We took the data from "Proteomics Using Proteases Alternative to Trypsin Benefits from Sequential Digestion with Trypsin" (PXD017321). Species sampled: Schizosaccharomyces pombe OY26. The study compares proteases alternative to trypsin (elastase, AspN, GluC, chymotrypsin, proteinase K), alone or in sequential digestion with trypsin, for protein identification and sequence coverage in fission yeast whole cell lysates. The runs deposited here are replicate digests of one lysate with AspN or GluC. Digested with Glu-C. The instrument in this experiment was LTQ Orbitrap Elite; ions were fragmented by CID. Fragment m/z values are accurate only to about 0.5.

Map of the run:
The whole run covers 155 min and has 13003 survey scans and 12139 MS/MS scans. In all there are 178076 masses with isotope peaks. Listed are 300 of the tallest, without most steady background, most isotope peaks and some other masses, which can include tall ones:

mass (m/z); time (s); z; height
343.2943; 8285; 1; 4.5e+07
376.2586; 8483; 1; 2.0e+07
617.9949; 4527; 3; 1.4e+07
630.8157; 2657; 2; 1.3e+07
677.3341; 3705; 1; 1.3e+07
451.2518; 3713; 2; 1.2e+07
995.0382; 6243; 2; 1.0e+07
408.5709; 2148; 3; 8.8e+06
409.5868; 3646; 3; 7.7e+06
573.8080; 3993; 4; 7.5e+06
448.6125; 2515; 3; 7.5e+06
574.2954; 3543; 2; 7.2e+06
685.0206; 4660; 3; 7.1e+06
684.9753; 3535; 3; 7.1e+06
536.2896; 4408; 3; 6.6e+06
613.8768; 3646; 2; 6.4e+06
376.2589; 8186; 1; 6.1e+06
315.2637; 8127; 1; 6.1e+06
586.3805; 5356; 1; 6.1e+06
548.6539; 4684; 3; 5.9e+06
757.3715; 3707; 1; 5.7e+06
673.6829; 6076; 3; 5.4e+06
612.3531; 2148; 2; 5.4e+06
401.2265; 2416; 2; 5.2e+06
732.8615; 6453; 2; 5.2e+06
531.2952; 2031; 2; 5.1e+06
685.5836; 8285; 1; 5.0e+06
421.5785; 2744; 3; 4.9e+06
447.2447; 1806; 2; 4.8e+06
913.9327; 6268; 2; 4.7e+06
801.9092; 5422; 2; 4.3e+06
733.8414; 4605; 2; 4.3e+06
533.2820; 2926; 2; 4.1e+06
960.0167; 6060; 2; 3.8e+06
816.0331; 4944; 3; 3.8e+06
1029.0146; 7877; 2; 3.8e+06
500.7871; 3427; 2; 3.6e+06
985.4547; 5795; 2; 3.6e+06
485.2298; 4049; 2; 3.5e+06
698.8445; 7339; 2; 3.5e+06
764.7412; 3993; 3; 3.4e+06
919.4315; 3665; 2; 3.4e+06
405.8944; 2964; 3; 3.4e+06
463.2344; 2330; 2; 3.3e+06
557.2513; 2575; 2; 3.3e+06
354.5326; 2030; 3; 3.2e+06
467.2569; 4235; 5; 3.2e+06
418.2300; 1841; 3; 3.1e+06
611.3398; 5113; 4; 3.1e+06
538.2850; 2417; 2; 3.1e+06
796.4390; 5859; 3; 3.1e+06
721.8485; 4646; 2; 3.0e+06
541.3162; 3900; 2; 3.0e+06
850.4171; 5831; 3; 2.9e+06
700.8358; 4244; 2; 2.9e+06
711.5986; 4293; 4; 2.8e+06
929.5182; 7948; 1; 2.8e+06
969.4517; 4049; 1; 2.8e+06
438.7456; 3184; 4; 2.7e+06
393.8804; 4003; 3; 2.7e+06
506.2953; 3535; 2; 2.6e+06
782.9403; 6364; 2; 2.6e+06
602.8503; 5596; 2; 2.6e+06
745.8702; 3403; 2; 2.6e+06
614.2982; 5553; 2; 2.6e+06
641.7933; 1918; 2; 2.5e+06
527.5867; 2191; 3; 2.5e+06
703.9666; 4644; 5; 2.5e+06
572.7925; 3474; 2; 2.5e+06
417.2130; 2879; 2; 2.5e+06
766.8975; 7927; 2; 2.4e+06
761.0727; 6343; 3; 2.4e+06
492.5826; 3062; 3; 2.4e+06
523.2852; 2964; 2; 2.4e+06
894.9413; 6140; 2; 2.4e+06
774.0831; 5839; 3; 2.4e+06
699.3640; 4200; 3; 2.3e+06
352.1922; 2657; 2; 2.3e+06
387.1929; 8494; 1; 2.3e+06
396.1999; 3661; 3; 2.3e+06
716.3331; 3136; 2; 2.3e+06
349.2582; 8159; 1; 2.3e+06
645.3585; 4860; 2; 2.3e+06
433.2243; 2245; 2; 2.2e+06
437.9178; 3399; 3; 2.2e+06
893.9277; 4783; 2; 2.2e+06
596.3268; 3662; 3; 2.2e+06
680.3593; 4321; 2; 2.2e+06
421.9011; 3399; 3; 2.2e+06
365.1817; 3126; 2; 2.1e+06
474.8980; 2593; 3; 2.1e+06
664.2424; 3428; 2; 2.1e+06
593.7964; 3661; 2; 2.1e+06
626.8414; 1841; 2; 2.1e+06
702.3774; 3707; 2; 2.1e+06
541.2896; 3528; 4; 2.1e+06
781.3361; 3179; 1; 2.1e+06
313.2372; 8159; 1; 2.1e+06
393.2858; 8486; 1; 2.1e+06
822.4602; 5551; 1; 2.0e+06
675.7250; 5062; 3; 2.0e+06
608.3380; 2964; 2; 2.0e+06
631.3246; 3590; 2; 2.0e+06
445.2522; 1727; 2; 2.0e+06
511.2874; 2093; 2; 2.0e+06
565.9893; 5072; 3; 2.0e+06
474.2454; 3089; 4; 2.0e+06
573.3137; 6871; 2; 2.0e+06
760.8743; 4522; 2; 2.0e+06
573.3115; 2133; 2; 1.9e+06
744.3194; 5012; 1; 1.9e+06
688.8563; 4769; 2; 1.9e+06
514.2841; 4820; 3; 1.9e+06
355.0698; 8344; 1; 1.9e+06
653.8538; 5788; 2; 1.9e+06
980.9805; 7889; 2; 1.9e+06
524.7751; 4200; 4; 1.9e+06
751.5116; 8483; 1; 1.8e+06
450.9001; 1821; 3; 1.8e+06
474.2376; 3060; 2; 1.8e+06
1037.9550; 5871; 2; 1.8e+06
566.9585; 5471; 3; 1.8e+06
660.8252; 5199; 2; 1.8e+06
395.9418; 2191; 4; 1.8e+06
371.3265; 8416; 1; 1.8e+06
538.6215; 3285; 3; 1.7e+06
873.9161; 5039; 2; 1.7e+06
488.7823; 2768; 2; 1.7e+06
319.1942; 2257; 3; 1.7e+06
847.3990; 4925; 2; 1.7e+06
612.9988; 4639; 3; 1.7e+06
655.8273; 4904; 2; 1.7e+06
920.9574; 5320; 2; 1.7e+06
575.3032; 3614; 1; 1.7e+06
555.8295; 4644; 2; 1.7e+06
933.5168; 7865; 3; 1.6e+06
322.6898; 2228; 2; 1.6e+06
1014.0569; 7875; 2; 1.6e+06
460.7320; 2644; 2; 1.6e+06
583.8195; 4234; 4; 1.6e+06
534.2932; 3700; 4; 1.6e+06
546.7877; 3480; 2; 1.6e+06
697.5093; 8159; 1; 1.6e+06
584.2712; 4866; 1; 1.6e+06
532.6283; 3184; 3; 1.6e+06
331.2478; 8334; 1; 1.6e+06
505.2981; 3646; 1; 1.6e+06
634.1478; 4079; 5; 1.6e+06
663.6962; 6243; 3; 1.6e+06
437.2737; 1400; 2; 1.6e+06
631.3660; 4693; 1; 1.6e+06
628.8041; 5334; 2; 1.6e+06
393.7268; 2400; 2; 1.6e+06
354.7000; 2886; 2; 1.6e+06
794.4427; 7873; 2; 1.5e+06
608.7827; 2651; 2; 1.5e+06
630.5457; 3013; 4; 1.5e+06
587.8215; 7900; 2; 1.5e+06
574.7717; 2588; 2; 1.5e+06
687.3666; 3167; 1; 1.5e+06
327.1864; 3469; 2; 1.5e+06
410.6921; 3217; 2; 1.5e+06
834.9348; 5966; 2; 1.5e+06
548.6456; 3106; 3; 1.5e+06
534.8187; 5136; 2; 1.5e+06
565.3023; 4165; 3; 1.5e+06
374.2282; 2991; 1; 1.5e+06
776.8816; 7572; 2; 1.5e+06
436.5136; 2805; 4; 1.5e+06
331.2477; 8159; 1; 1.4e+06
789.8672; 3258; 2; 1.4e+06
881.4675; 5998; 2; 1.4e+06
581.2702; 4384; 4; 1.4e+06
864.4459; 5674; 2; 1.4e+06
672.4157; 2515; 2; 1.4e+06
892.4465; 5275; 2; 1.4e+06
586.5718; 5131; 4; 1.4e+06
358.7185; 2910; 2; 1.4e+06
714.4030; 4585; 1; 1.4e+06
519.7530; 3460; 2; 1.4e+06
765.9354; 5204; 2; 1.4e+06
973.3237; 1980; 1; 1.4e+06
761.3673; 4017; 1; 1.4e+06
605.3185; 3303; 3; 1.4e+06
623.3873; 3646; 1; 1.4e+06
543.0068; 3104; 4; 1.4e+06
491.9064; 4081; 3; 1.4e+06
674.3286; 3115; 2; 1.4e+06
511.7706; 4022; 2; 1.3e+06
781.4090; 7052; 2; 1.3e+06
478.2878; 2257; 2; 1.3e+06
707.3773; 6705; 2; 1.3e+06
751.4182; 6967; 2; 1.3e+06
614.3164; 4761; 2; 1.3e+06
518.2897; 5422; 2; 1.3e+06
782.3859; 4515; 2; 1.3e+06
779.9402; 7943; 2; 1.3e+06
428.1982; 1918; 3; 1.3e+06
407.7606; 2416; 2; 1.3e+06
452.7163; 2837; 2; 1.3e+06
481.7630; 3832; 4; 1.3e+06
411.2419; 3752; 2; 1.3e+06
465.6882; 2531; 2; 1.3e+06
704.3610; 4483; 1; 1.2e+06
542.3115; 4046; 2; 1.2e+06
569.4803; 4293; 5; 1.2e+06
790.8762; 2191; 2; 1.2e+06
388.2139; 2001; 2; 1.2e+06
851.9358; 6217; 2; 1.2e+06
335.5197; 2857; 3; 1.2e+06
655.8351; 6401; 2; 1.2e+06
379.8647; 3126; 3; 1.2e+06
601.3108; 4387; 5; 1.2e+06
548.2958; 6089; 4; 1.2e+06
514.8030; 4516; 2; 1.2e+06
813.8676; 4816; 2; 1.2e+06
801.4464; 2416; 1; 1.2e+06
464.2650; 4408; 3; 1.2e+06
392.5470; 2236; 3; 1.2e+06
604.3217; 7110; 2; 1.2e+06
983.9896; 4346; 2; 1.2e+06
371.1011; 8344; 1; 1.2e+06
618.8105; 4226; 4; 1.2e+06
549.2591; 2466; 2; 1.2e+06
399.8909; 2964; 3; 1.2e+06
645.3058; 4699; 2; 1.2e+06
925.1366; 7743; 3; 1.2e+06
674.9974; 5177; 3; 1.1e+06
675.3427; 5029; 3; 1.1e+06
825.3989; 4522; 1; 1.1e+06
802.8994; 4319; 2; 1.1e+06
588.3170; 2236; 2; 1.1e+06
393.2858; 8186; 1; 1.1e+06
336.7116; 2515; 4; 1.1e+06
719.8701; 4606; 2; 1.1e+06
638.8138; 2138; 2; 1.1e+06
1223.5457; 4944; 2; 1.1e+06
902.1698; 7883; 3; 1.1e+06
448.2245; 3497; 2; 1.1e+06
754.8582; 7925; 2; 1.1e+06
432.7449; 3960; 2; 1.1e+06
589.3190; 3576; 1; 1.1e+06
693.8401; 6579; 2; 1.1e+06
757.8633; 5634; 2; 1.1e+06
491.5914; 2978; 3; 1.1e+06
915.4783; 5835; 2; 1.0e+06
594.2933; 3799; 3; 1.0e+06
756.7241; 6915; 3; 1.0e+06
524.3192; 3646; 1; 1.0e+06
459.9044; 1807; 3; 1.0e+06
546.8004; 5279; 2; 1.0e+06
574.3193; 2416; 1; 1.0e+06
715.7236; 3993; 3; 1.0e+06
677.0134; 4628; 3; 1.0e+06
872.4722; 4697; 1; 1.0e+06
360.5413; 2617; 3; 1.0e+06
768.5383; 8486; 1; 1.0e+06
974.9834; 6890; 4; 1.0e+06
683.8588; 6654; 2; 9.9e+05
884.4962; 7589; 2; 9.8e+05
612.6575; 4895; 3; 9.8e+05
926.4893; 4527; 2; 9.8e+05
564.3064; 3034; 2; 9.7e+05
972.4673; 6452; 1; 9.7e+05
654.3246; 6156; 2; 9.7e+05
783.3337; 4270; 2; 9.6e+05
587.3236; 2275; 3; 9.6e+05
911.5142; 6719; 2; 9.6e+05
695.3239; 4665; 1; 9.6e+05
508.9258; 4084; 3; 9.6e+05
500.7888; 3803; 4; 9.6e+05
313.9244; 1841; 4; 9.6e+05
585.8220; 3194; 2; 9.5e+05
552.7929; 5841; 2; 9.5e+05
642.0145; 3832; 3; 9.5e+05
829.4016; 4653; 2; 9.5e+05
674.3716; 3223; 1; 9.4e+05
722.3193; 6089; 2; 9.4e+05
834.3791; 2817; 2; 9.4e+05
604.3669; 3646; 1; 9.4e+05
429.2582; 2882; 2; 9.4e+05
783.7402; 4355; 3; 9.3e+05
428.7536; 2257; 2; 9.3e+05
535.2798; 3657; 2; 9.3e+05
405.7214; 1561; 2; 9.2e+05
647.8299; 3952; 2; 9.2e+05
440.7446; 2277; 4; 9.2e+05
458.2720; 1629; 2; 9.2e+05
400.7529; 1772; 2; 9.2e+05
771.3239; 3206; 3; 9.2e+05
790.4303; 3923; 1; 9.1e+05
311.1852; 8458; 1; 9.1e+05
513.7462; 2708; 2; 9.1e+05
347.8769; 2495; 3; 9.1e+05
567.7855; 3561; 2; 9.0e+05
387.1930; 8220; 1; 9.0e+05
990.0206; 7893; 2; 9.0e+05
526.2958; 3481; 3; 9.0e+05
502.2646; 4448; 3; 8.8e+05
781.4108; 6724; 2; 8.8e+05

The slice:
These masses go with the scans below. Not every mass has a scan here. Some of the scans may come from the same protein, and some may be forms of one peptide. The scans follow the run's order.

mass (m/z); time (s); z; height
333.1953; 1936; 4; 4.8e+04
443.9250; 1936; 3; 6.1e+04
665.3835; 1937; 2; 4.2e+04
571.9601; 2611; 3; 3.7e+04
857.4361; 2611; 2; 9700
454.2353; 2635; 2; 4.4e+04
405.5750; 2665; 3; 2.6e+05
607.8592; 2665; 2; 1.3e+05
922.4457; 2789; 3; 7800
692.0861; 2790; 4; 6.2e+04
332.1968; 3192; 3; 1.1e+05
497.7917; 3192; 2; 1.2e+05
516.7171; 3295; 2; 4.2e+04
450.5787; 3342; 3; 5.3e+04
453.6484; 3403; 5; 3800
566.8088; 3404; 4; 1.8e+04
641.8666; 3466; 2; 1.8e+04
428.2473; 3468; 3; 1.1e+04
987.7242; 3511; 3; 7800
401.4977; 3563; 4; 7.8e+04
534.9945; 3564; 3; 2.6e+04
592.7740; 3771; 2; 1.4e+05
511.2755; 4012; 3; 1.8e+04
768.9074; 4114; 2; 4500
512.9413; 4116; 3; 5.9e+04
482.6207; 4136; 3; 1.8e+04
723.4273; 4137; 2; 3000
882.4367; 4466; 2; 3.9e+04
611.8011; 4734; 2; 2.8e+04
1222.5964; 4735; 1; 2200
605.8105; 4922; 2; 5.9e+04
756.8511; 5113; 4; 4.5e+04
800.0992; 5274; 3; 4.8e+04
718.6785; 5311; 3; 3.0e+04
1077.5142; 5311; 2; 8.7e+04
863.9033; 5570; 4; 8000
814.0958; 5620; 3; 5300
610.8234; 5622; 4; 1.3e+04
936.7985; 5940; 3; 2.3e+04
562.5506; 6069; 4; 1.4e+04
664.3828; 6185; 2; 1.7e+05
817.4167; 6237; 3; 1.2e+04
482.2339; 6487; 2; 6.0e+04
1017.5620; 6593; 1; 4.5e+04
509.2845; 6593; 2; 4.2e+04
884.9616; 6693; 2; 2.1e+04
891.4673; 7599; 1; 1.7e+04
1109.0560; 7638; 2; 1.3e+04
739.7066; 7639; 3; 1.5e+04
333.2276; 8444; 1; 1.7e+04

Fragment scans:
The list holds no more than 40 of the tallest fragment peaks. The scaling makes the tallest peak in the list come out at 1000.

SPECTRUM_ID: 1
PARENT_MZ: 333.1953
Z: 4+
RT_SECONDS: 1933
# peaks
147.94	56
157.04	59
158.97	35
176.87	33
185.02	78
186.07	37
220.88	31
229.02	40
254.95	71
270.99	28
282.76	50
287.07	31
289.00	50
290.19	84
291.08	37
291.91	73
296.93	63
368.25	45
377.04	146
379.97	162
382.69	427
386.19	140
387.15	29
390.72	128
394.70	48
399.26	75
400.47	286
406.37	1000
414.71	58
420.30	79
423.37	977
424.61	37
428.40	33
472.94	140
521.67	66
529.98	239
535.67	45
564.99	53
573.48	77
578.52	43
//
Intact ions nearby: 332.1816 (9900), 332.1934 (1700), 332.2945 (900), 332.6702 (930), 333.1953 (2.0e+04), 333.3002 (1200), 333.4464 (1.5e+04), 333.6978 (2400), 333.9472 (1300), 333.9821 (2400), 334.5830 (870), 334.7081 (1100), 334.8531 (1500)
Match: IASNVSARKRVE
Assignment confidence: very high
Identified fragments: 147.94 y1 +E, 379.97 y6^2, 423.37 y7^2 +S, 472.94 y8^2 +V, 529.98 y9^2 +N, 382.69 y10^3 +S, 406.37 y11^3 +A, 185.02 b2 +IA, 386.19 b4 +SN, 229.02 y2-H2O, 157.04 a2, 400.47 b8^2 or y11-H2O^3, 387.15 b4 isotope

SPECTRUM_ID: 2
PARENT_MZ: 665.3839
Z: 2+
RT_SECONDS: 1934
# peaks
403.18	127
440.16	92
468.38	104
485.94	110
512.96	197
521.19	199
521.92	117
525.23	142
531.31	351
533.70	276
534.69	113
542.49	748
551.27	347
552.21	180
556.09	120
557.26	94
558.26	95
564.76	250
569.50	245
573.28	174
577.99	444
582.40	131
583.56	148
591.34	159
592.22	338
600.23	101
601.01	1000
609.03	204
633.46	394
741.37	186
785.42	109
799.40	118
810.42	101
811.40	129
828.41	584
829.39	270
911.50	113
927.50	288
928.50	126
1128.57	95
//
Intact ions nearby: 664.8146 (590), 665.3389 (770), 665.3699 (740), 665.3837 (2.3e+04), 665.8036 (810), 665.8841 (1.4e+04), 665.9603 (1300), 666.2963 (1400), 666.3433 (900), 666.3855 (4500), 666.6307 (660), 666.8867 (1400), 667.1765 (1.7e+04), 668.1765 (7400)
Match: IASNVSARKRVE
Assignment confidence: very high
Identified fragments: 403.18 y3 +RVE, 531.31 y4 +K, 573.28 y10^2, 609.03 y11^2 +A, 799.40 b8, 927.50 b9 +K, 542.49 b10^2 +R, 592.22 b11^2 +V, 741.37 y6-NH3, 1128.57 y10-NH3, 468.38 b5-NH3, 928.50 b9 isotope

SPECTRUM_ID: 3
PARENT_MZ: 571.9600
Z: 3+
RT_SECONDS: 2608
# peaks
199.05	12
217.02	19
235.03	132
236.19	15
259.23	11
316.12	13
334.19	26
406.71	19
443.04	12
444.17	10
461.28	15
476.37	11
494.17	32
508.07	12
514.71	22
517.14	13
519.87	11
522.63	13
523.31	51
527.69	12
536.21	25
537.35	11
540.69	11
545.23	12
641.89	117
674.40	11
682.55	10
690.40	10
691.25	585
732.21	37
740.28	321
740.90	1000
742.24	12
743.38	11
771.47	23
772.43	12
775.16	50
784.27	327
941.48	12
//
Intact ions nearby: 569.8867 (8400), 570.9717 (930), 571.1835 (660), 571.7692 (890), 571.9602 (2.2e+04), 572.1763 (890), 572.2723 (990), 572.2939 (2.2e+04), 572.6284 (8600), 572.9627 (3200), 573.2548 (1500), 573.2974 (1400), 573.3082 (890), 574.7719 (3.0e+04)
Match: KKPAEEQPTSNAVVSE
Assignment confidence: high
Identified fragments: 235.03 y2 +SE, 334.19 y3 +V, 691.25 b13^2, 740.28 b14^2 +V, 494.17 b14^3, 784.27 b15^2 +S, 523.31 b15^3, 536.21 b5-H2O, 775.16 b15-H2O^2, 537.35 b5-H2O isotope

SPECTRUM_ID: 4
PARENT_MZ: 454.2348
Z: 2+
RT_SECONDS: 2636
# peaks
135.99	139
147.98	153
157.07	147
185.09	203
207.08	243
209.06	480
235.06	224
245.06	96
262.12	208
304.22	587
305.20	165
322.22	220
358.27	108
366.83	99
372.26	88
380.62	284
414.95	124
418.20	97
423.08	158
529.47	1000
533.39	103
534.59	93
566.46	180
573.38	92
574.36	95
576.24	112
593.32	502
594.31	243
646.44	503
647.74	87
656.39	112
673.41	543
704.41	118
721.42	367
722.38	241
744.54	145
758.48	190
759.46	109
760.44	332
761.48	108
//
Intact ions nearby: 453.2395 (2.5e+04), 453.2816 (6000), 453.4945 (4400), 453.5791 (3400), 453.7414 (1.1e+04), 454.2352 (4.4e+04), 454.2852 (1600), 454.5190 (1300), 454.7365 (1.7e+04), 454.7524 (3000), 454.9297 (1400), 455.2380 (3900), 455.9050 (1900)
Match: YAARALNE
Assignment confidence: very high
Identified fragments: 147.98 y1 +E, 262.12 y2 +N, 673.41 y6, 744.54 y7 +A, 235.06 b2 +YA, 533.39 b5 +ARA, 646.44 b6 +L, 760.44 b7 +N, 245.06 y2-NH3, 656.39 y6-NH3, 207.08 a2, 761.48 b7 isotope

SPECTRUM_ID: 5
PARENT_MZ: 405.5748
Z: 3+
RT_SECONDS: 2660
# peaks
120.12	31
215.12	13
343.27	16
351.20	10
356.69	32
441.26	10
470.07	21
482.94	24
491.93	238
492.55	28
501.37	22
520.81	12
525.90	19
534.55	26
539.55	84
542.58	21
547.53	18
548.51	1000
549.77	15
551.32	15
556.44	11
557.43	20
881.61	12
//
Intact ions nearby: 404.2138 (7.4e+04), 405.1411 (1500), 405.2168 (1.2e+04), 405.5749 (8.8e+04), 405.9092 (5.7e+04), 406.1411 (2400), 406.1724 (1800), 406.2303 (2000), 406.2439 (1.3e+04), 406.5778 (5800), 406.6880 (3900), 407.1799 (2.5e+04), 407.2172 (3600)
Match: LTGRKEPTVIT
Assignment confidence: high
Identified fragments: 120.12 y1 +T, 556.44 b5, 548.51 b10^2, 542.58 y10-H2O^2, 482.94 b9-H2O^2, 539.55 b10-H2O^2, 491.93 b9^2 or y9-H2O^2

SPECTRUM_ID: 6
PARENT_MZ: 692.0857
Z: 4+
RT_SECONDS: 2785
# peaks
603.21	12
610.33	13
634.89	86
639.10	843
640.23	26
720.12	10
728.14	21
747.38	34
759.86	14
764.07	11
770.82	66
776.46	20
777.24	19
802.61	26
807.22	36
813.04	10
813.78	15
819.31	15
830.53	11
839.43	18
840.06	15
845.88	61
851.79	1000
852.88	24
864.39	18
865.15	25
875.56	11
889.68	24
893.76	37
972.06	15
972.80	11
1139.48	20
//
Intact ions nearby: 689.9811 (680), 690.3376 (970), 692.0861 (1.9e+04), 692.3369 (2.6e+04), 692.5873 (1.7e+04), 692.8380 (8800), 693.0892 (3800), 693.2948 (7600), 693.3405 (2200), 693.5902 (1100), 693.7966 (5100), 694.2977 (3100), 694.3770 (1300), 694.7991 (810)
Match: VNPQQQKSQDSSSFVTEKPASSEKE
Assignment confidence: very high
Identified fragments: 747.38 y7, 807.22 y15^2, 776.46 y21^3, 851.79 y23^3 +PQ, 889.68 y24^3 +N

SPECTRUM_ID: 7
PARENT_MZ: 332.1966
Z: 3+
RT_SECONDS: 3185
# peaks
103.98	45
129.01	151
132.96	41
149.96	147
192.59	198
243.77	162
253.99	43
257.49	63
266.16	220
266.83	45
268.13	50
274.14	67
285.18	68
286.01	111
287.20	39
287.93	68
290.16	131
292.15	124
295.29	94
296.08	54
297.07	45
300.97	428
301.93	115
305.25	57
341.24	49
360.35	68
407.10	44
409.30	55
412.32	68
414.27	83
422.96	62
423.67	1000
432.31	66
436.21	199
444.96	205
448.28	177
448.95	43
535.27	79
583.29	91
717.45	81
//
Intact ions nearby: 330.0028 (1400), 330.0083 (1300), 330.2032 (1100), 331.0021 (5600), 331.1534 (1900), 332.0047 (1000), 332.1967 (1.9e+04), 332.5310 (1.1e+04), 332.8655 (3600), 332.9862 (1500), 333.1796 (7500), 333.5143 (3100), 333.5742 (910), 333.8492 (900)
Match: VKAIFKSAM
Assignment confidence: very high
Identified fragments: 149.96 y1 +M, 436.21 y4 +KSA, 583.29 y5 +F, 292.15 y5^2, 448.28 y8^2 +KAI, 412.32 b4, 423.67 b8^2, 290.16 y3-H2O, 414.27 b8-H2O^2, 103.98 imm M

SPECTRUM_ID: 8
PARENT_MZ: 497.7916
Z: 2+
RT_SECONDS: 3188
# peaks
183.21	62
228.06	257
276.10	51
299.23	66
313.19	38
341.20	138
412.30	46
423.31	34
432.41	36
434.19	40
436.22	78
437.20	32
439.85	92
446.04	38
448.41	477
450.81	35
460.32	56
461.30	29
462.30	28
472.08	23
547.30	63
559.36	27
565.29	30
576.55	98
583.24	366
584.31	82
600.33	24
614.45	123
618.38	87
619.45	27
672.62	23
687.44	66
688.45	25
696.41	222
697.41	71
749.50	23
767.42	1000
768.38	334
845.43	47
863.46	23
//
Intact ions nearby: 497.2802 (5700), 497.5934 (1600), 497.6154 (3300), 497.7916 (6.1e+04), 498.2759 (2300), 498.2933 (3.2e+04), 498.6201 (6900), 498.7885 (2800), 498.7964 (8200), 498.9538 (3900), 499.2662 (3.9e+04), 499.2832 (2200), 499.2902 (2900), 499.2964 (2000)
Same neutral mass as scan 7, in a different charge state and at about the same time. Shared peaks include that scan's b4, y4, y5 and y8^2.
Match: VKAIFKSAM
Assignment confidence: very high
Identified fragments: 436.22 y4, 583.24 y5 +F, 696.41 y6 +I, 767.42 y7 +A, 448.41 y8^2 +K, 228.06 b2 +VK, 299.23 b3 +A, 412.30 b4 +I, 559.36 b5 +F, 687.44 b6 +K, 845.43 b8 +SA, 565.29 y5-H2O, 749.50 y7-H2O, 437.20 y4 isotope, 584.31 y5 isotope, 688.45 b6 isotope, 697.41 y6 isotope, 768.38 y7 isotope

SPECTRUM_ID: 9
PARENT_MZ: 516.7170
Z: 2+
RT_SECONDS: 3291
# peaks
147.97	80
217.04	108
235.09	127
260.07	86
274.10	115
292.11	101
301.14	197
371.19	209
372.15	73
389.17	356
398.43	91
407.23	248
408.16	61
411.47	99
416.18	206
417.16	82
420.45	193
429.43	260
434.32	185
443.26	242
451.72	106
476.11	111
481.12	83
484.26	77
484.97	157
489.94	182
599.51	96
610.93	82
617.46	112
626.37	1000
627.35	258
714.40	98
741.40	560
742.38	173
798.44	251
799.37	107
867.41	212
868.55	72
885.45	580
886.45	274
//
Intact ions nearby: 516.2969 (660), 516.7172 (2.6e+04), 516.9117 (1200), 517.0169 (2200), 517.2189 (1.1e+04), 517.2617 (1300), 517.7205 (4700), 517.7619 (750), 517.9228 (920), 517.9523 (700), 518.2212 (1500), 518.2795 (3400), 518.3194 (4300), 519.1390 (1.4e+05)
Match: YHDPIDGSE
Assignment confidence: very high
Identified fragments: 147.97 y1 +E, 235.09 y2 +S, 292.11 y3 +G, 407.23 y4 +D, 617.46 y6 +PI, 301.14 b2 +YH, 416.18 b3 +D, 626.37 b5 +PI, 741.40 b6 +D, 371.19 b6^2, 798.44 b7 +G, 885.45 b8 +S, 443.26 b8^2, 389.17 y4-H2O, 714.40 y7-H2O, 867.41 b8-H2O, 408.16 y4 isotope, 417.16 b3 isotope, 627.35 b5 isotope, 742.38 b6 isotope, 799.37 b7 isotope, 868.55 b8-H2O isotope, 886.45 b8 isotope

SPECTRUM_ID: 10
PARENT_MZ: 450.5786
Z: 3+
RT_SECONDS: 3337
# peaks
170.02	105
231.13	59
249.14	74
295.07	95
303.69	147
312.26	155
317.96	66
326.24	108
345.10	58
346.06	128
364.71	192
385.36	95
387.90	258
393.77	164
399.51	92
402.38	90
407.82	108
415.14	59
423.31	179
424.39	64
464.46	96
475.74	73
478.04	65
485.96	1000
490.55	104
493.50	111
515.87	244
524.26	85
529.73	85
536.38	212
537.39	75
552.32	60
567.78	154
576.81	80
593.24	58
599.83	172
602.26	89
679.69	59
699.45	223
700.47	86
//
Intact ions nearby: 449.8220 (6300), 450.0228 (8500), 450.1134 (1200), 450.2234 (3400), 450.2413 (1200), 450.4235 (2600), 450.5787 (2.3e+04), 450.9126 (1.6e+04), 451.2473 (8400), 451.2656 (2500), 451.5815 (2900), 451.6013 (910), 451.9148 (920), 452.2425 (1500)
Match: SKHQGLYIKFE
Assignment confidence: very high
Identified fragments: 295.07 y2 +FE, 423.31 y3 +K, 536.38 y4 +I, 699.45 y5 +Y, 567.78 y9^2, 326.24 b6^2, 407.82 b7^2 +Y, 464.46 b8^2 +I, 602.26 b10^2 +KF, 424.39 y3 isotope, 537.39 y4 isotope, 700.47 y5 isotope

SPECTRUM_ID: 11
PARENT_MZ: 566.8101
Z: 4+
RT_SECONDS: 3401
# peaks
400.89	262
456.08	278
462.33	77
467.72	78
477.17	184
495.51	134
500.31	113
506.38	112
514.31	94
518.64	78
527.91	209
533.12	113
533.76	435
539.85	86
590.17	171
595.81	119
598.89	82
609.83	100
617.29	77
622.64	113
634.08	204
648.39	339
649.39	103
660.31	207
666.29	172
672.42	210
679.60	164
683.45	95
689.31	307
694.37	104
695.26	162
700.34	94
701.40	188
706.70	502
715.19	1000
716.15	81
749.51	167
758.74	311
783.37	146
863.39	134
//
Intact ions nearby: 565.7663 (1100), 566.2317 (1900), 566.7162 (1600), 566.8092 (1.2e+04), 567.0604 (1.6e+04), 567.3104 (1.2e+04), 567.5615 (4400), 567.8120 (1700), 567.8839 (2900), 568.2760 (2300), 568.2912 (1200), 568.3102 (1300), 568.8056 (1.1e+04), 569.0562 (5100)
Match: YSLAGKKDVKVPAASTDGKSIE
Assignment confidence: high
Identified fragments: 648.39 y6, 749.51 y7 +T, 863.39 b8, 595.81 b11^2 +VKV, 679.60 b13^2 +PA, 715.19 b14^2 +A, 758.74 b15^2 +S, 701.40 y14^2 or y21^3, 649.39 y6 isotope

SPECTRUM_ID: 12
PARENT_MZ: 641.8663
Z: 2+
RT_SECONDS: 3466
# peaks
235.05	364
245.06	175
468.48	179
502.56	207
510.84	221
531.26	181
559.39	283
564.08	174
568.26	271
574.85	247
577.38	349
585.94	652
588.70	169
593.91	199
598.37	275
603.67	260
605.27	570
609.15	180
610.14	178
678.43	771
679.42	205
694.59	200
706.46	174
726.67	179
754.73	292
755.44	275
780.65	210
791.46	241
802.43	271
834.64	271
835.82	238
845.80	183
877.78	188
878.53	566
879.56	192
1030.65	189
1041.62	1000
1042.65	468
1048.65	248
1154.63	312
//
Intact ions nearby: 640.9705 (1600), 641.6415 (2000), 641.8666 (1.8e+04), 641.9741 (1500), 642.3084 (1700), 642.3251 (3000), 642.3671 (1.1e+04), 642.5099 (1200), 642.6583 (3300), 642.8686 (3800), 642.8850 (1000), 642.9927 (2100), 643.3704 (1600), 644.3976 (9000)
Match: KIYSITKTISE
Assignment confidence: very high
Identified fragments: 235.05 y2 +SE, 577.38 y5 +KTI, 678.43 y6 +T, 791.46 y7 +I, 878.53 y8 +S, 1041.62 y9 +Y, 1154.63 y10 +I, 605.27 b5, 706.46 b6 +T, 834.64 b7 +K, 468.48 b8^2 +T, 1048.65 b9 +I, 1030.65 b9-H2O, 559.39 y5-H2O or b10-H2O^2, 679.42 y6 isotope, 879.56 y8 isotope, 1042.65 y9 isotope

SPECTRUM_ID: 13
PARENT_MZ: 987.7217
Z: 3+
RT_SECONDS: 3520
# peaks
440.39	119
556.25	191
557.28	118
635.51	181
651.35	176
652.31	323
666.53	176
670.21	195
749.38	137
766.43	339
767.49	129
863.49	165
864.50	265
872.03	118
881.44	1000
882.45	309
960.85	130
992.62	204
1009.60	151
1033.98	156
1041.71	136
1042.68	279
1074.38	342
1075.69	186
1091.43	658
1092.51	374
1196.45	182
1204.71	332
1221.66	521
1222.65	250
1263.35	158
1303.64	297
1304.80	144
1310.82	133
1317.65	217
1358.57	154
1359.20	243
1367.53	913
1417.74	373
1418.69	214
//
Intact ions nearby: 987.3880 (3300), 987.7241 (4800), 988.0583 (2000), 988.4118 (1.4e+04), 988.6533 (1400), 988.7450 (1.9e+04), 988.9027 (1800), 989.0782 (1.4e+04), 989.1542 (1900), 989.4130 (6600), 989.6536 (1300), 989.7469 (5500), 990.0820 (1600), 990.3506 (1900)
Match: no confident match

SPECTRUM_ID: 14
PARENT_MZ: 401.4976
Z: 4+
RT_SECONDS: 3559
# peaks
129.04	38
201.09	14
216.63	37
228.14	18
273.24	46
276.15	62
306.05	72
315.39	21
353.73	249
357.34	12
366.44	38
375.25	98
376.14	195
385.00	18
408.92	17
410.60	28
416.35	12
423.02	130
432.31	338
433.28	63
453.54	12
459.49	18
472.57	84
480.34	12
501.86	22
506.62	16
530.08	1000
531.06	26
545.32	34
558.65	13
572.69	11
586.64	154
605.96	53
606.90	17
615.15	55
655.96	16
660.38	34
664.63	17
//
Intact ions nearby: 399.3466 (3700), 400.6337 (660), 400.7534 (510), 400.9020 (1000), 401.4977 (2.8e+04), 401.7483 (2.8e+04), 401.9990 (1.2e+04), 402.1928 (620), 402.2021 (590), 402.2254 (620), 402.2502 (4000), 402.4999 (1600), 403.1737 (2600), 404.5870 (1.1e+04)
Match: VKIRPHLVDLGVKE
Assignment confidence: very high
Identified fragments: 276.15 y2 +KE, 375.25 y3 +V, 432.31 y4 +G, 216.63 y4^2, 545.32 y5 +L, 273.24 y5^2, 660.38 y6 +D, 366.44 b6^2, 423.02 b7^2 +L, 472.57 b8^2 +V, 530.08 b9^2 +D, 353.73 b9^3, 586.64 b10^2 +L, 615.15 b11^2 +G, 605.96 b11-H2O^2, 433.28 y4 isotope

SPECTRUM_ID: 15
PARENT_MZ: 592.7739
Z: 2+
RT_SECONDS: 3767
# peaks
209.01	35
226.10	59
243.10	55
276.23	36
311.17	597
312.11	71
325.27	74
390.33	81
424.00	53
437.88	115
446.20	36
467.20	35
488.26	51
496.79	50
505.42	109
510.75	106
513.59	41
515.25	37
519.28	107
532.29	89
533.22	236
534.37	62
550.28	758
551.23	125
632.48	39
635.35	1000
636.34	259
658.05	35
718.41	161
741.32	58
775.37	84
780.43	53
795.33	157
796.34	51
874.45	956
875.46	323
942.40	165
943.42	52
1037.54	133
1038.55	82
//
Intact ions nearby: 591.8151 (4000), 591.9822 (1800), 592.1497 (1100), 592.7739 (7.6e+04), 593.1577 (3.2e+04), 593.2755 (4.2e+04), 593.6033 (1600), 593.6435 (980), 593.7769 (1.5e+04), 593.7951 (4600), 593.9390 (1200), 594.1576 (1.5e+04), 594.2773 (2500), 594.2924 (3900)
Match: NKFC[+57.0215]PAGVYE
Assignment confidence: very high
Identified fragments: 311.17 y2 +YE, 467.20 y4 +GV, 635.35 y6 +PA, 795.33 y7 +C[+57.0215], 942.40 y8 +F, 243.10 b2 +NK, 390.33 b3 +F, 550.28 b4 +C[+57.0215], 718.41 b6 +PA, 775.37 b7 +G, 874.45 b8 +V, 437.88 b8^2, 1037.54 b9 +Y, 519.28 b9^2, 226.10 b2-NH3, 532.29 b4-H2O, 533.22 b4-NH3, 534.37 b4-NH3 isotope, 551.23 b4 isotope, 636.34 y6 isotope, 796.34 y7 isotope, 875.46 b8 isotope, 943.42 y8 isotope, 1038.55 b9 isotope

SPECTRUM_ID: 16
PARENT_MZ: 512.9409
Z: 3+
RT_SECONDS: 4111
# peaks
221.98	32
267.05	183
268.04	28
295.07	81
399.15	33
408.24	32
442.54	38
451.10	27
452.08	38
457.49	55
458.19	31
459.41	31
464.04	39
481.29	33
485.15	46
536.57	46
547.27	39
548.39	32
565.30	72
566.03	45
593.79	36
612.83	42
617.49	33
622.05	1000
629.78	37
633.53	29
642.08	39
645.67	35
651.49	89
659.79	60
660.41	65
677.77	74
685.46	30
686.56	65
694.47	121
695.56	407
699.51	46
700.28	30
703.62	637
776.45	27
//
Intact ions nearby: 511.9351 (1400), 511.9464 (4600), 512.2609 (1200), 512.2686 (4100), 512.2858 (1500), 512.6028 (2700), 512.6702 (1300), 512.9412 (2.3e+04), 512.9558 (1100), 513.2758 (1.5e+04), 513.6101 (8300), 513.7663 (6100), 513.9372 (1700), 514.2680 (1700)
Match: MYLIRVKEPSTAE
Assignment confidence: very high
Identified fragments: 565.30 y10^2, 622.05 y11^2 +L, 703.62 y12^2 +Y, 295.07 b2 +MY, 408.24 b3 +L, 776.45 b6 +IRV, 695.56 b12^2, 694.47 y12-H2O^2, 267.05 a2

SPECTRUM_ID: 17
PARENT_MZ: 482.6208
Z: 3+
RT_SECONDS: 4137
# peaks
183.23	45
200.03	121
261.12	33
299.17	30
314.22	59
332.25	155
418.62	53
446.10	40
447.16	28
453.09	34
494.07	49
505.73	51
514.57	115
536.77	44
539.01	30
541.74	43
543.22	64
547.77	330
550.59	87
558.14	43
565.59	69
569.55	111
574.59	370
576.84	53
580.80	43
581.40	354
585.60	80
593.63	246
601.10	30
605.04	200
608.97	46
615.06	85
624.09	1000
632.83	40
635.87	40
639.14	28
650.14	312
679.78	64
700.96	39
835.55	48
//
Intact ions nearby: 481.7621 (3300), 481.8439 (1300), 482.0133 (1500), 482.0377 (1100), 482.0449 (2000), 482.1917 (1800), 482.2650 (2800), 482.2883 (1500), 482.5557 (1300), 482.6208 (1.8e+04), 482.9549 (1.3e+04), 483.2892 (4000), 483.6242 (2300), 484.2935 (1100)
Match: AQVALKPVVHAALE
Assignment confidence: very high
Identified fragments: 261.12 y2 +LE, 332.25 y3 +A, 835.55 y8, 539.01 y10^2 +LK, 574.59 y11^2 +A, 624.09 y12^2 +V, 200.03 b2 +AQ, 299.17 b3 +V, 558.14 b11^2, 593.63 b12^2 +A, 650.14 b13^2 +L, 314.22 y3-H2O, 615.06 y12-H2O^2, 183.23 b2-NH3

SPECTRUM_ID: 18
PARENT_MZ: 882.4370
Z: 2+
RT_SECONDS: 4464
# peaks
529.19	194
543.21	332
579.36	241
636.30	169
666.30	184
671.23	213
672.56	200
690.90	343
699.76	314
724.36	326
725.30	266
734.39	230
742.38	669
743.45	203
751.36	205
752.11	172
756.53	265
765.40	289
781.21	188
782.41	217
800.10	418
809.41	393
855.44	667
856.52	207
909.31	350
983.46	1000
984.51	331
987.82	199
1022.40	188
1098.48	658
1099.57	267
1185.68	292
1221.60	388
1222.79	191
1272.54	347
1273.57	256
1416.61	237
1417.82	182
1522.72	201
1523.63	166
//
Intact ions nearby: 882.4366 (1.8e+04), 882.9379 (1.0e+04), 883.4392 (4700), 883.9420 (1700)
Match: LQDSVKALQDSSGSLSE
Assignment confidence: very high
Identified fragments: 579.36 y6, 666.30 y7 +S, 781.21 y8 +D, 909.31 y9 +Q, 1022.40 y10 +L, 1221.60 y12 +KA, 1522.72 y15 +DSV, 543.21 b5, 671.23 b6 +K, 742.38 b7 +A, 855.44 b8 +L, 983.46 b9 +Q, 1098.48 b10 +D, 1185.68 b11 +S, 1272.54 b12 +S, 1416.61 b14 +GS, 765.40 b15^2 +L, 724.36 b7-H2O, 743.45 b7 isotope, 856.52 b8 isotope, 984.51 b9 isotope, 1099.57 b10 isotope, 1222.79 y12 isotope, 1273.57 b12 isotope, 1523.63 y15 isotope

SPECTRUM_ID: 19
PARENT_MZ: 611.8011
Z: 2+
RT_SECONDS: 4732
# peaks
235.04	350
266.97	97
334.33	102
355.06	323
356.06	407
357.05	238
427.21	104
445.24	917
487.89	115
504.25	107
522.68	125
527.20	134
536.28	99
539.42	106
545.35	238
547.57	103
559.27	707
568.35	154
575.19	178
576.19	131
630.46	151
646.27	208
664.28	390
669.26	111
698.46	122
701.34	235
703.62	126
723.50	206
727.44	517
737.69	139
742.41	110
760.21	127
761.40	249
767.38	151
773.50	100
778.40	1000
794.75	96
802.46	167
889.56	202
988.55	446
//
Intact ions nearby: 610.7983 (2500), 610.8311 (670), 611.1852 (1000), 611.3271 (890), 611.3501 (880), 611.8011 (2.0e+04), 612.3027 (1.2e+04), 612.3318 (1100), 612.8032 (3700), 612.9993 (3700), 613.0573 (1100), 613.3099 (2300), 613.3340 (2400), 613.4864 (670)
Match: AYVSTAANPITD
Assignment confidence: very high
Identified fragments: 445.24 y4, 559.27 y5 +N, 630.46 y6 +A, 701.34 y7 +A, 802.46 y8 +T, 889.56 y9 +S, 988.55 y10 +V, 334.33 b3 +AYV, 664.28 b7, 778.40 b8 +N, 427.21 y4-H2O, 504.25 b5-H2O, 646.27 b7-H2O, 761.40 b8-NH3, 235.04 y2 or b2

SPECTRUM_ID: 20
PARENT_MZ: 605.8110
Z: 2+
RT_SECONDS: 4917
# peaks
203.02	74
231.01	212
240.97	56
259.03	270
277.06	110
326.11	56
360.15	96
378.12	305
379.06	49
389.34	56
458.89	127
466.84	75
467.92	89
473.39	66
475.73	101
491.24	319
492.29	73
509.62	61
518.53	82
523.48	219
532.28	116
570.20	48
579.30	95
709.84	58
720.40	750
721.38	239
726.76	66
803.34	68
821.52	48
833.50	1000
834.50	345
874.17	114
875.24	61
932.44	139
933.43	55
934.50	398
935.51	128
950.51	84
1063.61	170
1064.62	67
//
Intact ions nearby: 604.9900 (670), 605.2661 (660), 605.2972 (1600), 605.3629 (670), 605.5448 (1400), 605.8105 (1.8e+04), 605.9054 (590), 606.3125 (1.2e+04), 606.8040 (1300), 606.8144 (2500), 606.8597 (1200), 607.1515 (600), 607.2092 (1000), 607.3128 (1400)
Match: MTRFAIITEE
Assignment confidence: very high
Identified fragments: 277.06 y2 +EE, 378.12 y3 +T, 491.24 y4 +I, 389.34 b3 +MTR, 720.40 b6 +FAI, 833.50 b7 +I, 934.50 b8 +T, 467.92 b8^2, 1063.61 b9 +E, 532.28 b9^2, 259.03 y2-H2O, 360.15 y3-H2O, 458.89 b8-H2O^2, 579.30 a5, 379.06 y3 isotope, 492.29 y4 isotope, 721.38 b6 isotope, 834.50 b7 isotope, 935.51 b8 isotope, 1064.62 b9 isotope

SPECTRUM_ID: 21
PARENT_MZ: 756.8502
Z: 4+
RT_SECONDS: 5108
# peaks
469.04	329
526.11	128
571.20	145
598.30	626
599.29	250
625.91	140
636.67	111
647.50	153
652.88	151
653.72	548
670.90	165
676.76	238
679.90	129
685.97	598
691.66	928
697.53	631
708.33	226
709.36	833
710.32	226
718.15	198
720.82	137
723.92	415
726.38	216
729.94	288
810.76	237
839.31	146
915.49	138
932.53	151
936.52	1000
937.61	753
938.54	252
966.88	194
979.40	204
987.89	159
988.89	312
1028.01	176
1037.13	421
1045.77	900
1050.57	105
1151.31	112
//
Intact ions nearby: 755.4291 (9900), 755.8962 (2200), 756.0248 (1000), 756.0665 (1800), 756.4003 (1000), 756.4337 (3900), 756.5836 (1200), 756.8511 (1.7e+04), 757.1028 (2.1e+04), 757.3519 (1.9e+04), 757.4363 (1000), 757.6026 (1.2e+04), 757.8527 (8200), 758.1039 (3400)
Match: KDFDVLVDHAMKDAC[+57.0215]GATNPIQPTHDE
Assignment confidence: high
Identified fragments: 598.30 y5, 726.38 y6 +Q, 839.31 y7 +I, 936.52 y8 +P, 469.04 y8^2, 1050.57 y9 +N, 652.88 y18^3, 932.53 b8, 636.67 b11^2 +HAM, 987.89 b18^2, 708.33 y6-H2O, 915.49 b8-NH3, 599.29 y5 isotope

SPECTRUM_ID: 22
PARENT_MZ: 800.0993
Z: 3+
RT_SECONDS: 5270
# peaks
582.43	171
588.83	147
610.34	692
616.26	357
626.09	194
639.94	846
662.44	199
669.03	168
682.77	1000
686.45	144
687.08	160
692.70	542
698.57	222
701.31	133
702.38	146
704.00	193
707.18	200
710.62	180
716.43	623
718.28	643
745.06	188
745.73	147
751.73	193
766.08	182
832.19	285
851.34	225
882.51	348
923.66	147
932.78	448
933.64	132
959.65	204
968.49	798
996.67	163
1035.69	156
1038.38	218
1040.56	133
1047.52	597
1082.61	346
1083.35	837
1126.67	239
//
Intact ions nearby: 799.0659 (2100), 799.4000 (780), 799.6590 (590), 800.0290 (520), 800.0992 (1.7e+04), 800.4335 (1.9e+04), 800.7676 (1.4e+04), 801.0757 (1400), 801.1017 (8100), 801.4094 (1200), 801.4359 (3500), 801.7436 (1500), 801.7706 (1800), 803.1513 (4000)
Match: GVDKSSKPQLPLIAINTTAGTASE
Assignment confidence: high
Identified fragments: 851.34 y9, 1035.69 y11 +AI, 702.38 b7, 1040.56 b10 +PQL, 626.09 b12^2 +PL, 682.77 b13^2 +I, 718.28 b14^2 +A, 932.78 b18^2, 968.49 b19^2 +A, 996.67 b20^2 +G, 1047.52 b21^2 +T, 698.57 b21^3, 1082.61 b22^2 +A, 923.66 b18-H2O^2

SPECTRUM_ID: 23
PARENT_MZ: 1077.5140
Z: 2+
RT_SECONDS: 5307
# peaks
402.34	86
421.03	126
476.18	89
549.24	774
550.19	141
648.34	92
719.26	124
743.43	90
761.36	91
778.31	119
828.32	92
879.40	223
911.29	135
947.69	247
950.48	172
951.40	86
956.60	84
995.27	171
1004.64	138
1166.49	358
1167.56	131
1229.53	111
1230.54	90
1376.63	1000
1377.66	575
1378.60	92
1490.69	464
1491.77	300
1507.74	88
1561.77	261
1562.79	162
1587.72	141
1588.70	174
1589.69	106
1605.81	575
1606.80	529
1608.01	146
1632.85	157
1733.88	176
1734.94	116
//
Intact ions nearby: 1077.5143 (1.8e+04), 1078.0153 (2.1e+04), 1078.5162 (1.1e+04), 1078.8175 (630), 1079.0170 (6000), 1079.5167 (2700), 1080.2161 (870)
Against scan 19, the neutral mass is about 931.43 Da heavier. The peaks in common include scan 19's b8. Shifted by that mass: scan 19's y4 to 1376.63 (y12 here), y5 to 1490.69 (y13 here), y6 to 1561.77 (y14 here), y7 to 1632.85 (y15 here).
Match: AYVSTAANPITDAC[+57.0215]AVKC[+57.0215]IE
Assignment confidence: very high
Identified fragments: 549.24 y4, 648.34 y5 +V, 719.26 y6 +A, 879.40 y7 +C[+57.0215], 950.48 y8 +A, 1166.49 y10 +TD, 1376.63 y12 +PI, 1490.69 y13 +N, 1561.77 y14 +A, 1632.85 y15 +A, 778.31 b8, 1605.81 b16, 947.69 b18^2 +KC[+57.0215], 761.36 b8-NH3, 1587.72 b16-H2O, 1588.70 b16-NH3, 421.03 y3 or b4, 1733.88 b17 or y16, 550.19 y4 isotope, 951.40 y8 isotope, 1167.56 y10 isotope, 1377.66 y12 isotope, 1491.77 y13 isotope, 1562.79 y14 isotope, 1589.69 b16-NH3 isotope, 1606.80 b16 isotope

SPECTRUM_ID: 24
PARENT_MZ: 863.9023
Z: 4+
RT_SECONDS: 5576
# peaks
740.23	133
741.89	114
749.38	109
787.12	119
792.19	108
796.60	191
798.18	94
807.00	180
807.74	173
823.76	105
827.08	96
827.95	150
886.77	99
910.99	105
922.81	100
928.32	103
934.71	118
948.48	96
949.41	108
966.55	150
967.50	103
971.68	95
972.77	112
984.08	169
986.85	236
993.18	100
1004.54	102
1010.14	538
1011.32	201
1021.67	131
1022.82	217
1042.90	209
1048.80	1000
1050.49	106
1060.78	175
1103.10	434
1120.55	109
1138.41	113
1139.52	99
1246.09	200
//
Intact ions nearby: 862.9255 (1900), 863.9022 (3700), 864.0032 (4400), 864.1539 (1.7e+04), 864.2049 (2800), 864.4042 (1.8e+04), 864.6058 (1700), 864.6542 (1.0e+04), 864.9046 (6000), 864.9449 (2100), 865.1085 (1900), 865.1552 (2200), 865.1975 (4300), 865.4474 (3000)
Match: NC[+57.0215]DSMVSIGGGSAHDC[+57.0215]AKGIALLATNGGKIADYE
Assignment confidence: high
Identified fragments: 966.55 y9, 1120.55 y11-H2O, 949.41 y29^3 or y9-NH3, 1050.49 y10-NH3 or a11, 967.50 y9 isotope

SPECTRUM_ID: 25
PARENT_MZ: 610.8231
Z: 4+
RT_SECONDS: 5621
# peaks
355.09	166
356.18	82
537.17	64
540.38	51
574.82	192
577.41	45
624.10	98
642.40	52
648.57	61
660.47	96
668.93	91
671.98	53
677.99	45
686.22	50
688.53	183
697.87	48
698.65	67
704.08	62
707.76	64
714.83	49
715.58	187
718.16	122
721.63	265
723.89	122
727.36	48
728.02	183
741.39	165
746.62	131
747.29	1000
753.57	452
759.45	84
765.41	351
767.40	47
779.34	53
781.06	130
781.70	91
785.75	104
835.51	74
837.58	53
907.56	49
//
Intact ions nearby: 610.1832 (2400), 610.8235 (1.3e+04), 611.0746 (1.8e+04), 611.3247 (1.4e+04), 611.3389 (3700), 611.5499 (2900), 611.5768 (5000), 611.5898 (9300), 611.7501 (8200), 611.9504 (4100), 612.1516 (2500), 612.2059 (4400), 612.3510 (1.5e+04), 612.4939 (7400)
Against scan 17, this peptide measures about 994.42 Da heavier. Recurring here: scan 17's y8, y11^2 and y12^2.
Match: SDSSKFDLDAQVALKPVVHAALE
Assignment confidence: very high
Identified fragments: 540.38 y5, 835.51 y8 +PVV, 574.82 y11^2 +ALK, 624.10 y12^2 +V, 723.89 y14^2 +AQ, 781.06 y15^2 +D, 837.58 y16^2 +L, 767.40 b7, 765.41 b22^3

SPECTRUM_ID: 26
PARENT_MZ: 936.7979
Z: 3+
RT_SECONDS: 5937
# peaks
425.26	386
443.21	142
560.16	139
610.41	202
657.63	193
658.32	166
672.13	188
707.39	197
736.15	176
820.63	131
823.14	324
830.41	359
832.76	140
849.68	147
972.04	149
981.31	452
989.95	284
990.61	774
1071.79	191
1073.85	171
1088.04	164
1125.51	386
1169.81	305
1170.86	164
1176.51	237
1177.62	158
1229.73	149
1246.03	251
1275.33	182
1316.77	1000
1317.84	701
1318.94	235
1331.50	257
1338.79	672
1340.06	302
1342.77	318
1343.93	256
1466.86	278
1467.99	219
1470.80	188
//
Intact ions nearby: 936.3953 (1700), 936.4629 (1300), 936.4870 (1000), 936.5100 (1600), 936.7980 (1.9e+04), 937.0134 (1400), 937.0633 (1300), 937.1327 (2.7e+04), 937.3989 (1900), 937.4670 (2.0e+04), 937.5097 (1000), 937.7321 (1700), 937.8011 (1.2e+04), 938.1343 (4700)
Match: EQSITVHLYDGVQPNPTVGNVNQGLE
Assignment confidence: high
Identified fragments: 830.41 y8, 1338.79 y13, 1466.86 y14 +Q, 1176.51 y22^2, 1340.06 y25^2 +QSI, 658.32 b6, 1071.79 b9 +HLY, 1342.77 b12 +DGV, 672.13 b12^2, 1470.80 b13 +Q, 736.15 b13^2, 989.95 b18^2, 1246.03 b23^2, 832.76 b15-H2O^2, 981.31 b18-H2O^2, 1125.51 b21^2 or y21^2, 1331.50 b25^2 or y25-H2O^2, 1343.93 b12 isotope, 1467.99 y14 isotope

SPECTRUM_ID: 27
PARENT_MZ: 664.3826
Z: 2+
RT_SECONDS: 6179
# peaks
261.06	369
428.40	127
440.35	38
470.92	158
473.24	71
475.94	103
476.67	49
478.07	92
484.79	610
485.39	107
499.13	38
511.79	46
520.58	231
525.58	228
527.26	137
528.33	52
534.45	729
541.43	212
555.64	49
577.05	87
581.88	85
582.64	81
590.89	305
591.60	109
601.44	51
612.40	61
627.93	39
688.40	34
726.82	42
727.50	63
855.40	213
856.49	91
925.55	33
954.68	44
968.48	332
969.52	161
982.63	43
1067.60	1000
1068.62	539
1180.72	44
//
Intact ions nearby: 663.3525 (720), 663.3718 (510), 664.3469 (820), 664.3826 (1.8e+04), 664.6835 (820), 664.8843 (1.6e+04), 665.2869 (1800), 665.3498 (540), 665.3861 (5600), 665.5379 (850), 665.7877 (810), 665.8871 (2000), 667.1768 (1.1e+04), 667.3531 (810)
Match: AALDRISQLVLE
Assignment confidence: very high
Identified fragments: 261.06 y2 +LE, 473.24 y4 +LV, 601.44 y5 +Q, 688.40 y6 +S, 527.26 b5, 727.50 b7 +IS, 855.40 b8 +Q, 428.40 b8^2, 968.48 b9 +L, 484.79 b9^2, 1067.60 b10 +V, 534.45 b10^2, 1180.72 b11 +L, 590.89 b11^2, 499.13 a5, 612.40 a6, 528.33 b5 isotope, 856.49 b8 isotope, 969.52 b9 isotope, 1068.62 b10 isotope

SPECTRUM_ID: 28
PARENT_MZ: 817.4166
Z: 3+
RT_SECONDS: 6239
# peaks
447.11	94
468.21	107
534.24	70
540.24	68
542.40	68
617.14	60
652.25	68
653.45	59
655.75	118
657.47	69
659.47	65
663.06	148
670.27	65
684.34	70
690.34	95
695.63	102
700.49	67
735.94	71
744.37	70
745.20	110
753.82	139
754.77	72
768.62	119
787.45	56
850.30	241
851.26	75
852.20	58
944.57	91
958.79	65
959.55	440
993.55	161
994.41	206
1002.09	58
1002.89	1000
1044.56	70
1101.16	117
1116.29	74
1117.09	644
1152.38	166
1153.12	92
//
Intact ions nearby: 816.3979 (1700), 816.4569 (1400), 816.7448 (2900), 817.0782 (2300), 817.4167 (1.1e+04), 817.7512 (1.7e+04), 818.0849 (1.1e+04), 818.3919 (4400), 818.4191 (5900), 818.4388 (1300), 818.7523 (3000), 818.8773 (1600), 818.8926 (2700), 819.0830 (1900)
Match: TKNIQVLFVC[+57.0215]LGNIC[+57.0215]RSPMAE
Assignment confidence: high
Identified fragments: 447.11 y4, 534.24 y5 +S, 690.34 y6 +R, 850.30 y7 +C[+57.0215], 753.82 y13^2, 684.34 b6, 944.57 b8 +LF, 744.37 b13^2, 1002.89 b17^2, 1152.38 b20^2 +PMA, 768.62 b20^3, 993.55 b17-H2O^2, 851.26 y7 isotope

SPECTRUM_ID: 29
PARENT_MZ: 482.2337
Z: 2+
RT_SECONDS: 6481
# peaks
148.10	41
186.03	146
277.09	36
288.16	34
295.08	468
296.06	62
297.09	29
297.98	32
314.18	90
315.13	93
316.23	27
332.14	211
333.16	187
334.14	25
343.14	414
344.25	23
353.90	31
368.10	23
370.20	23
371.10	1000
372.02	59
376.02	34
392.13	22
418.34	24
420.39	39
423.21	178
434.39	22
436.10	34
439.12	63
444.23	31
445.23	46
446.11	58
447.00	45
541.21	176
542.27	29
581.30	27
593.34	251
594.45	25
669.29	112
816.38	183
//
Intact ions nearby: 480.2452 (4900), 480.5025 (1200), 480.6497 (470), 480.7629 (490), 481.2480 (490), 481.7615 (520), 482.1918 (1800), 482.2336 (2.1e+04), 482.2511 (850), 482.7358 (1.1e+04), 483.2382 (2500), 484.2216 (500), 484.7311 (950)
Match: none found

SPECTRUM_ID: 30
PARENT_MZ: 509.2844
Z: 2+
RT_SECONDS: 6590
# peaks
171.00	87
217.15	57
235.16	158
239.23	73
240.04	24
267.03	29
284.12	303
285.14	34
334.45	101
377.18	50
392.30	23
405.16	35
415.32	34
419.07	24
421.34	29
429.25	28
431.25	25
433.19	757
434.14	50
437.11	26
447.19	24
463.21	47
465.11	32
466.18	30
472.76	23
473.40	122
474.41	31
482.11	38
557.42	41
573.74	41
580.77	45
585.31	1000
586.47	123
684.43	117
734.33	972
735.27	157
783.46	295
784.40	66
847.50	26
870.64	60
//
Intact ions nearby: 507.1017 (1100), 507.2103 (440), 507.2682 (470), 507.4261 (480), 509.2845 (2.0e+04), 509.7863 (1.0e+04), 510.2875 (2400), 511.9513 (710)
Match: AVLPGFVVSE
Assignment confidence: very high
Identified fragments: 235.16 y2 +SE, 433.19 y4 +VV, 734.33 y7 +PGF, 847.50 y8 +L, 171.00 b2 +AV, 284.12 b3 +L, 585.31 b6 +PGF, 684.43 b7 +V, 783.46 b8 +V, 870.64 b9 +S, 217.15 y2-H2O, 557.42 a6, 434.14 y4 isotope, 586.47 b6 isotope, 735.27 y7 isotope, 784.40 b8 isotope

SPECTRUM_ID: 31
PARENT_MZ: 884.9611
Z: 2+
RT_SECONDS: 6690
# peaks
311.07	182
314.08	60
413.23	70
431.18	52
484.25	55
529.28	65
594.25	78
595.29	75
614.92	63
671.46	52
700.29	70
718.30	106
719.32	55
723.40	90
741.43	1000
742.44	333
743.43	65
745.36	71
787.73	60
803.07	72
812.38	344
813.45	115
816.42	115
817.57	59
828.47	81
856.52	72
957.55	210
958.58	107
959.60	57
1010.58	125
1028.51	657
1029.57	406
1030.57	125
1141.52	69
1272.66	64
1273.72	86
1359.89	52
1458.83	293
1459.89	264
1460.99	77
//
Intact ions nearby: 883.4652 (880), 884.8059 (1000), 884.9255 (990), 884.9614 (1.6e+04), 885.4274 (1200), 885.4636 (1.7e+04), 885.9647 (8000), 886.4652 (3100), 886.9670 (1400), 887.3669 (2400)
Match: VLKTWLSEAPFSVYE
Assignment confidence: very high
Identified fragments: 311.07 y2 +YE, 812.38 y7, 1028.51 y9 +SE, 1141.52 y10 +L, 828.47 b7, 957.55 b8 +E, 1272.66 b11 +APF, 1359.89 b12 +S, 1458.83 b13 +V, 1010.58 b9-H2O, 723.40 b6-H2O or y6-H2O, 741.43 b6 or y6, 813.45 y7 isotope, 958.58 b8 isotope, 1029.57 y9 isotope, 1459.89 b13 isotope

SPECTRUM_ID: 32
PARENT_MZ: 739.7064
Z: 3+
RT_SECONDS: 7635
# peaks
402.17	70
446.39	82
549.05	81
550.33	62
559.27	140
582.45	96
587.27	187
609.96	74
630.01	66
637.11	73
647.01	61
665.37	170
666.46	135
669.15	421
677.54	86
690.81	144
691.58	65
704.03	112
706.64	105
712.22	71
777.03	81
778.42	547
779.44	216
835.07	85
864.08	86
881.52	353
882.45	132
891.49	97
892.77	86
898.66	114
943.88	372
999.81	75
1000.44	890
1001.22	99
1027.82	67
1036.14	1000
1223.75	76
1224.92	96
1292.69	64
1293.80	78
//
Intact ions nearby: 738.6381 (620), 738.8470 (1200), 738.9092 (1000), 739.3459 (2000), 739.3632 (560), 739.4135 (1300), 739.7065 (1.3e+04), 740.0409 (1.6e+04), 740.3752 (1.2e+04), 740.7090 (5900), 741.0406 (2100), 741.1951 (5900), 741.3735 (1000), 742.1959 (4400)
Match: PVSAFYIPSFNLFGKGC[+57.0215]LAE
Assignment confidence: high
Identified fragments: 549.05 y5, 677.54 y6 +K, 881.52 y8 +FG, 777.03 y14^2, 665.37 b6, 778.42 b7 +I, 1223.75 b11, 669.15 b12^2 +L, 835.07 b15^2 +FGK, 943.88 b17^2 +GC[+57.0215], 1000.44 b18^2 +L, 779.44 b7 isotope, 882.45 y8 isotope

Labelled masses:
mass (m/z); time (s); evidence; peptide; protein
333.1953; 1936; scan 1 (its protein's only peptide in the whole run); IASNVSARKRVE; rpl3201 (rests on one peptide)
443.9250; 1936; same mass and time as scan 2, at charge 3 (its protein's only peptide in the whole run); IASNVSARKRVE; rpl3201 (rests on one peptide)
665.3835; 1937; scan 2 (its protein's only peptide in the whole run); IASNVSARKRVE; rpl3201 (rests on one peptide)
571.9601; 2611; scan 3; KKPAEEQPTSNAVVSE; nup61
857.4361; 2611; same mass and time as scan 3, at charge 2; KKPAEEQPTSNAVVSE; nup61
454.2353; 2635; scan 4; YAARALNE; SPAC20G8.04c
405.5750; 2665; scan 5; LTGRKEPTVIT; SPBC32F12.10
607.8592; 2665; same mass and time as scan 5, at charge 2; LTGRKEPTVIT; SPBC32F12.10
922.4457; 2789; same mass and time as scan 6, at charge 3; VNPQQQKSQDSSSFVTEKPASSEKE; nup61
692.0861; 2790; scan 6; VNPQQQKSQDSSSFVTEKPASSEKE; nup61
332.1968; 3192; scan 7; VKAIFKSAM; adh4
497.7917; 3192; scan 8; VKAIFKSAM; adh4
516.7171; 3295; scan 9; YHDPIDGSE; SPBC32F12.10
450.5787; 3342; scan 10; SKHQGLYIKFE; SPBC32F12.10
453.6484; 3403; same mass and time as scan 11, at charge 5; YSLAGKKDVKVPAASTDGKSIE; nup61
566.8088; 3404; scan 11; YSLAGKKDVKVPAASTDGKSIE; nup61
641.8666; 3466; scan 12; KIYSITKTISE; SPBC32F12.10
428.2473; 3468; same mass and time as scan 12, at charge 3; KIYSITKTISE; SPBC32F12.10
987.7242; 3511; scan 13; no label; -
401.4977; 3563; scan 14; VKIRPHLVDLGVKE; adh4
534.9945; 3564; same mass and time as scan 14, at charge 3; VKIRPHLVDLGVKE; adh4
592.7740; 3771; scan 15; NKFC[+57.0215]PAGVYE; SPAC20G8.04c
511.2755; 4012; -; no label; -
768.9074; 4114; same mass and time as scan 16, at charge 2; MYLIRVKEPSTAE; nup61
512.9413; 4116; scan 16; MYLIRVKEPSTAE; nup61
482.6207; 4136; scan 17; AQVALKPVVHAALE; SPBC32F12.10
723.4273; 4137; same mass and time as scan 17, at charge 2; AQVALKPVVHAALE; SPBC32F12.10
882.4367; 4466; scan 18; LQDSVKALQDSSGSLSE; tim44
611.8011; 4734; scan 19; AYVSTAANPITD; adh4
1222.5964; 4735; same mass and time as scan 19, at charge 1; AYVSTAANPITD; adh4
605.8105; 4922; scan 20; MTRFAIITEE; adh4
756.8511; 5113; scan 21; KDFDVLVDHAMKDAC[+57.0215]GATNPIQPTHDE; adh4
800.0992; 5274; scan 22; GVDKSSKPQLPLIAINTTAGTASE; adh4
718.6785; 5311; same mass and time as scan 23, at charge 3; AYVSTAANPITDAC[+57.0215]AVKC[+57.0215]IE; adh4
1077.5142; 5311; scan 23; AYVSTAANPITDAC[+57.0215]AVKC[+57.0215]IE; adh4
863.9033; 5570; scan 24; NC[+57.0215]DSMVSIGGGSAHDC[+57.0215]AKGIALLATNGGKIADYE; adh4
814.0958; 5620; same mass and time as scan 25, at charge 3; SDSSKFDLDAQVALKPVVHAALE; SPBC32F12.10
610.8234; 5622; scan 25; SDSSKFDLDAQVALKPVVHAALE; SPBC32F12.10
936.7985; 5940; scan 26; EQSITVHLYDGVQPNPTVGNVNQGLE; adh4
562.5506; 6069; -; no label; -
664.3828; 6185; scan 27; AALDRISQLVLE; adh4
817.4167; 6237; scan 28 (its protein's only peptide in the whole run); TKNIQVLFVC[+57.0215]LGNIC[+57.0215]RSPMAE; stp1 (rests on one peptide)
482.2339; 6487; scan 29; no label; -
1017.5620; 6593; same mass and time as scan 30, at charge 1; AVLPGFVVSE; SPBC32F12.10
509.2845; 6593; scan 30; AVLPGFVVSE; SPBC32F12.10
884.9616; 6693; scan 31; VLKTWLSEAPFSVYE; tim44
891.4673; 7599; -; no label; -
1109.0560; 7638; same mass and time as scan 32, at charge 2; PVSAFYIPSFNLFGKGC[+57.0215]LAE; adh4
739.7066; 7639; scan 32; PVSAFYIPSFNLFGKGC[+57.0215]LAE; adh4
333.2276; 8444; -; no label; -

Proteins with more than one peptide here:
- Scans 3, 6, 11 and 16: 4 peptides of Nucleoporin nup61 (nup61, Q9USL4). These scans cover residues 135-175 and 499-533 of its 549 residues.
- Scans 4 and 15: 2 peptides of Probable electron transfer flavoprotein-ubiquinone oxidoreductase, mitochondrial (SPAC20G8.04c, P87111). These scans cover residues 379-386 and 572-581 of its 632 residues.
- Scans 5, 9, 10, 12, 17, 25 and 30: 7 peptides of Phosphoglucomutase (SPBC32F12.10, O74374). These scans cover residues 142-152, 453-462, 468-487, 515-537 and 544-554 of its 554 residues.
- Scans 7, 8, 14, 19, 20, 21, 22, 23, 24, 26, 27 and 32: 11 peptides of Alcohol dehydrogenase 4 (adh4, Q09669). These scans cover residues 45-64, 100-125, 131-198, 245-264 and 361-422 of its 422 residues.
- Scans 18 and 31: 2 peptides of Mitochondrial import inner membrane translocase subunit tim44 (tim44, O60084). These scans cover residues 53-69 and 308-322 of its 427 residues.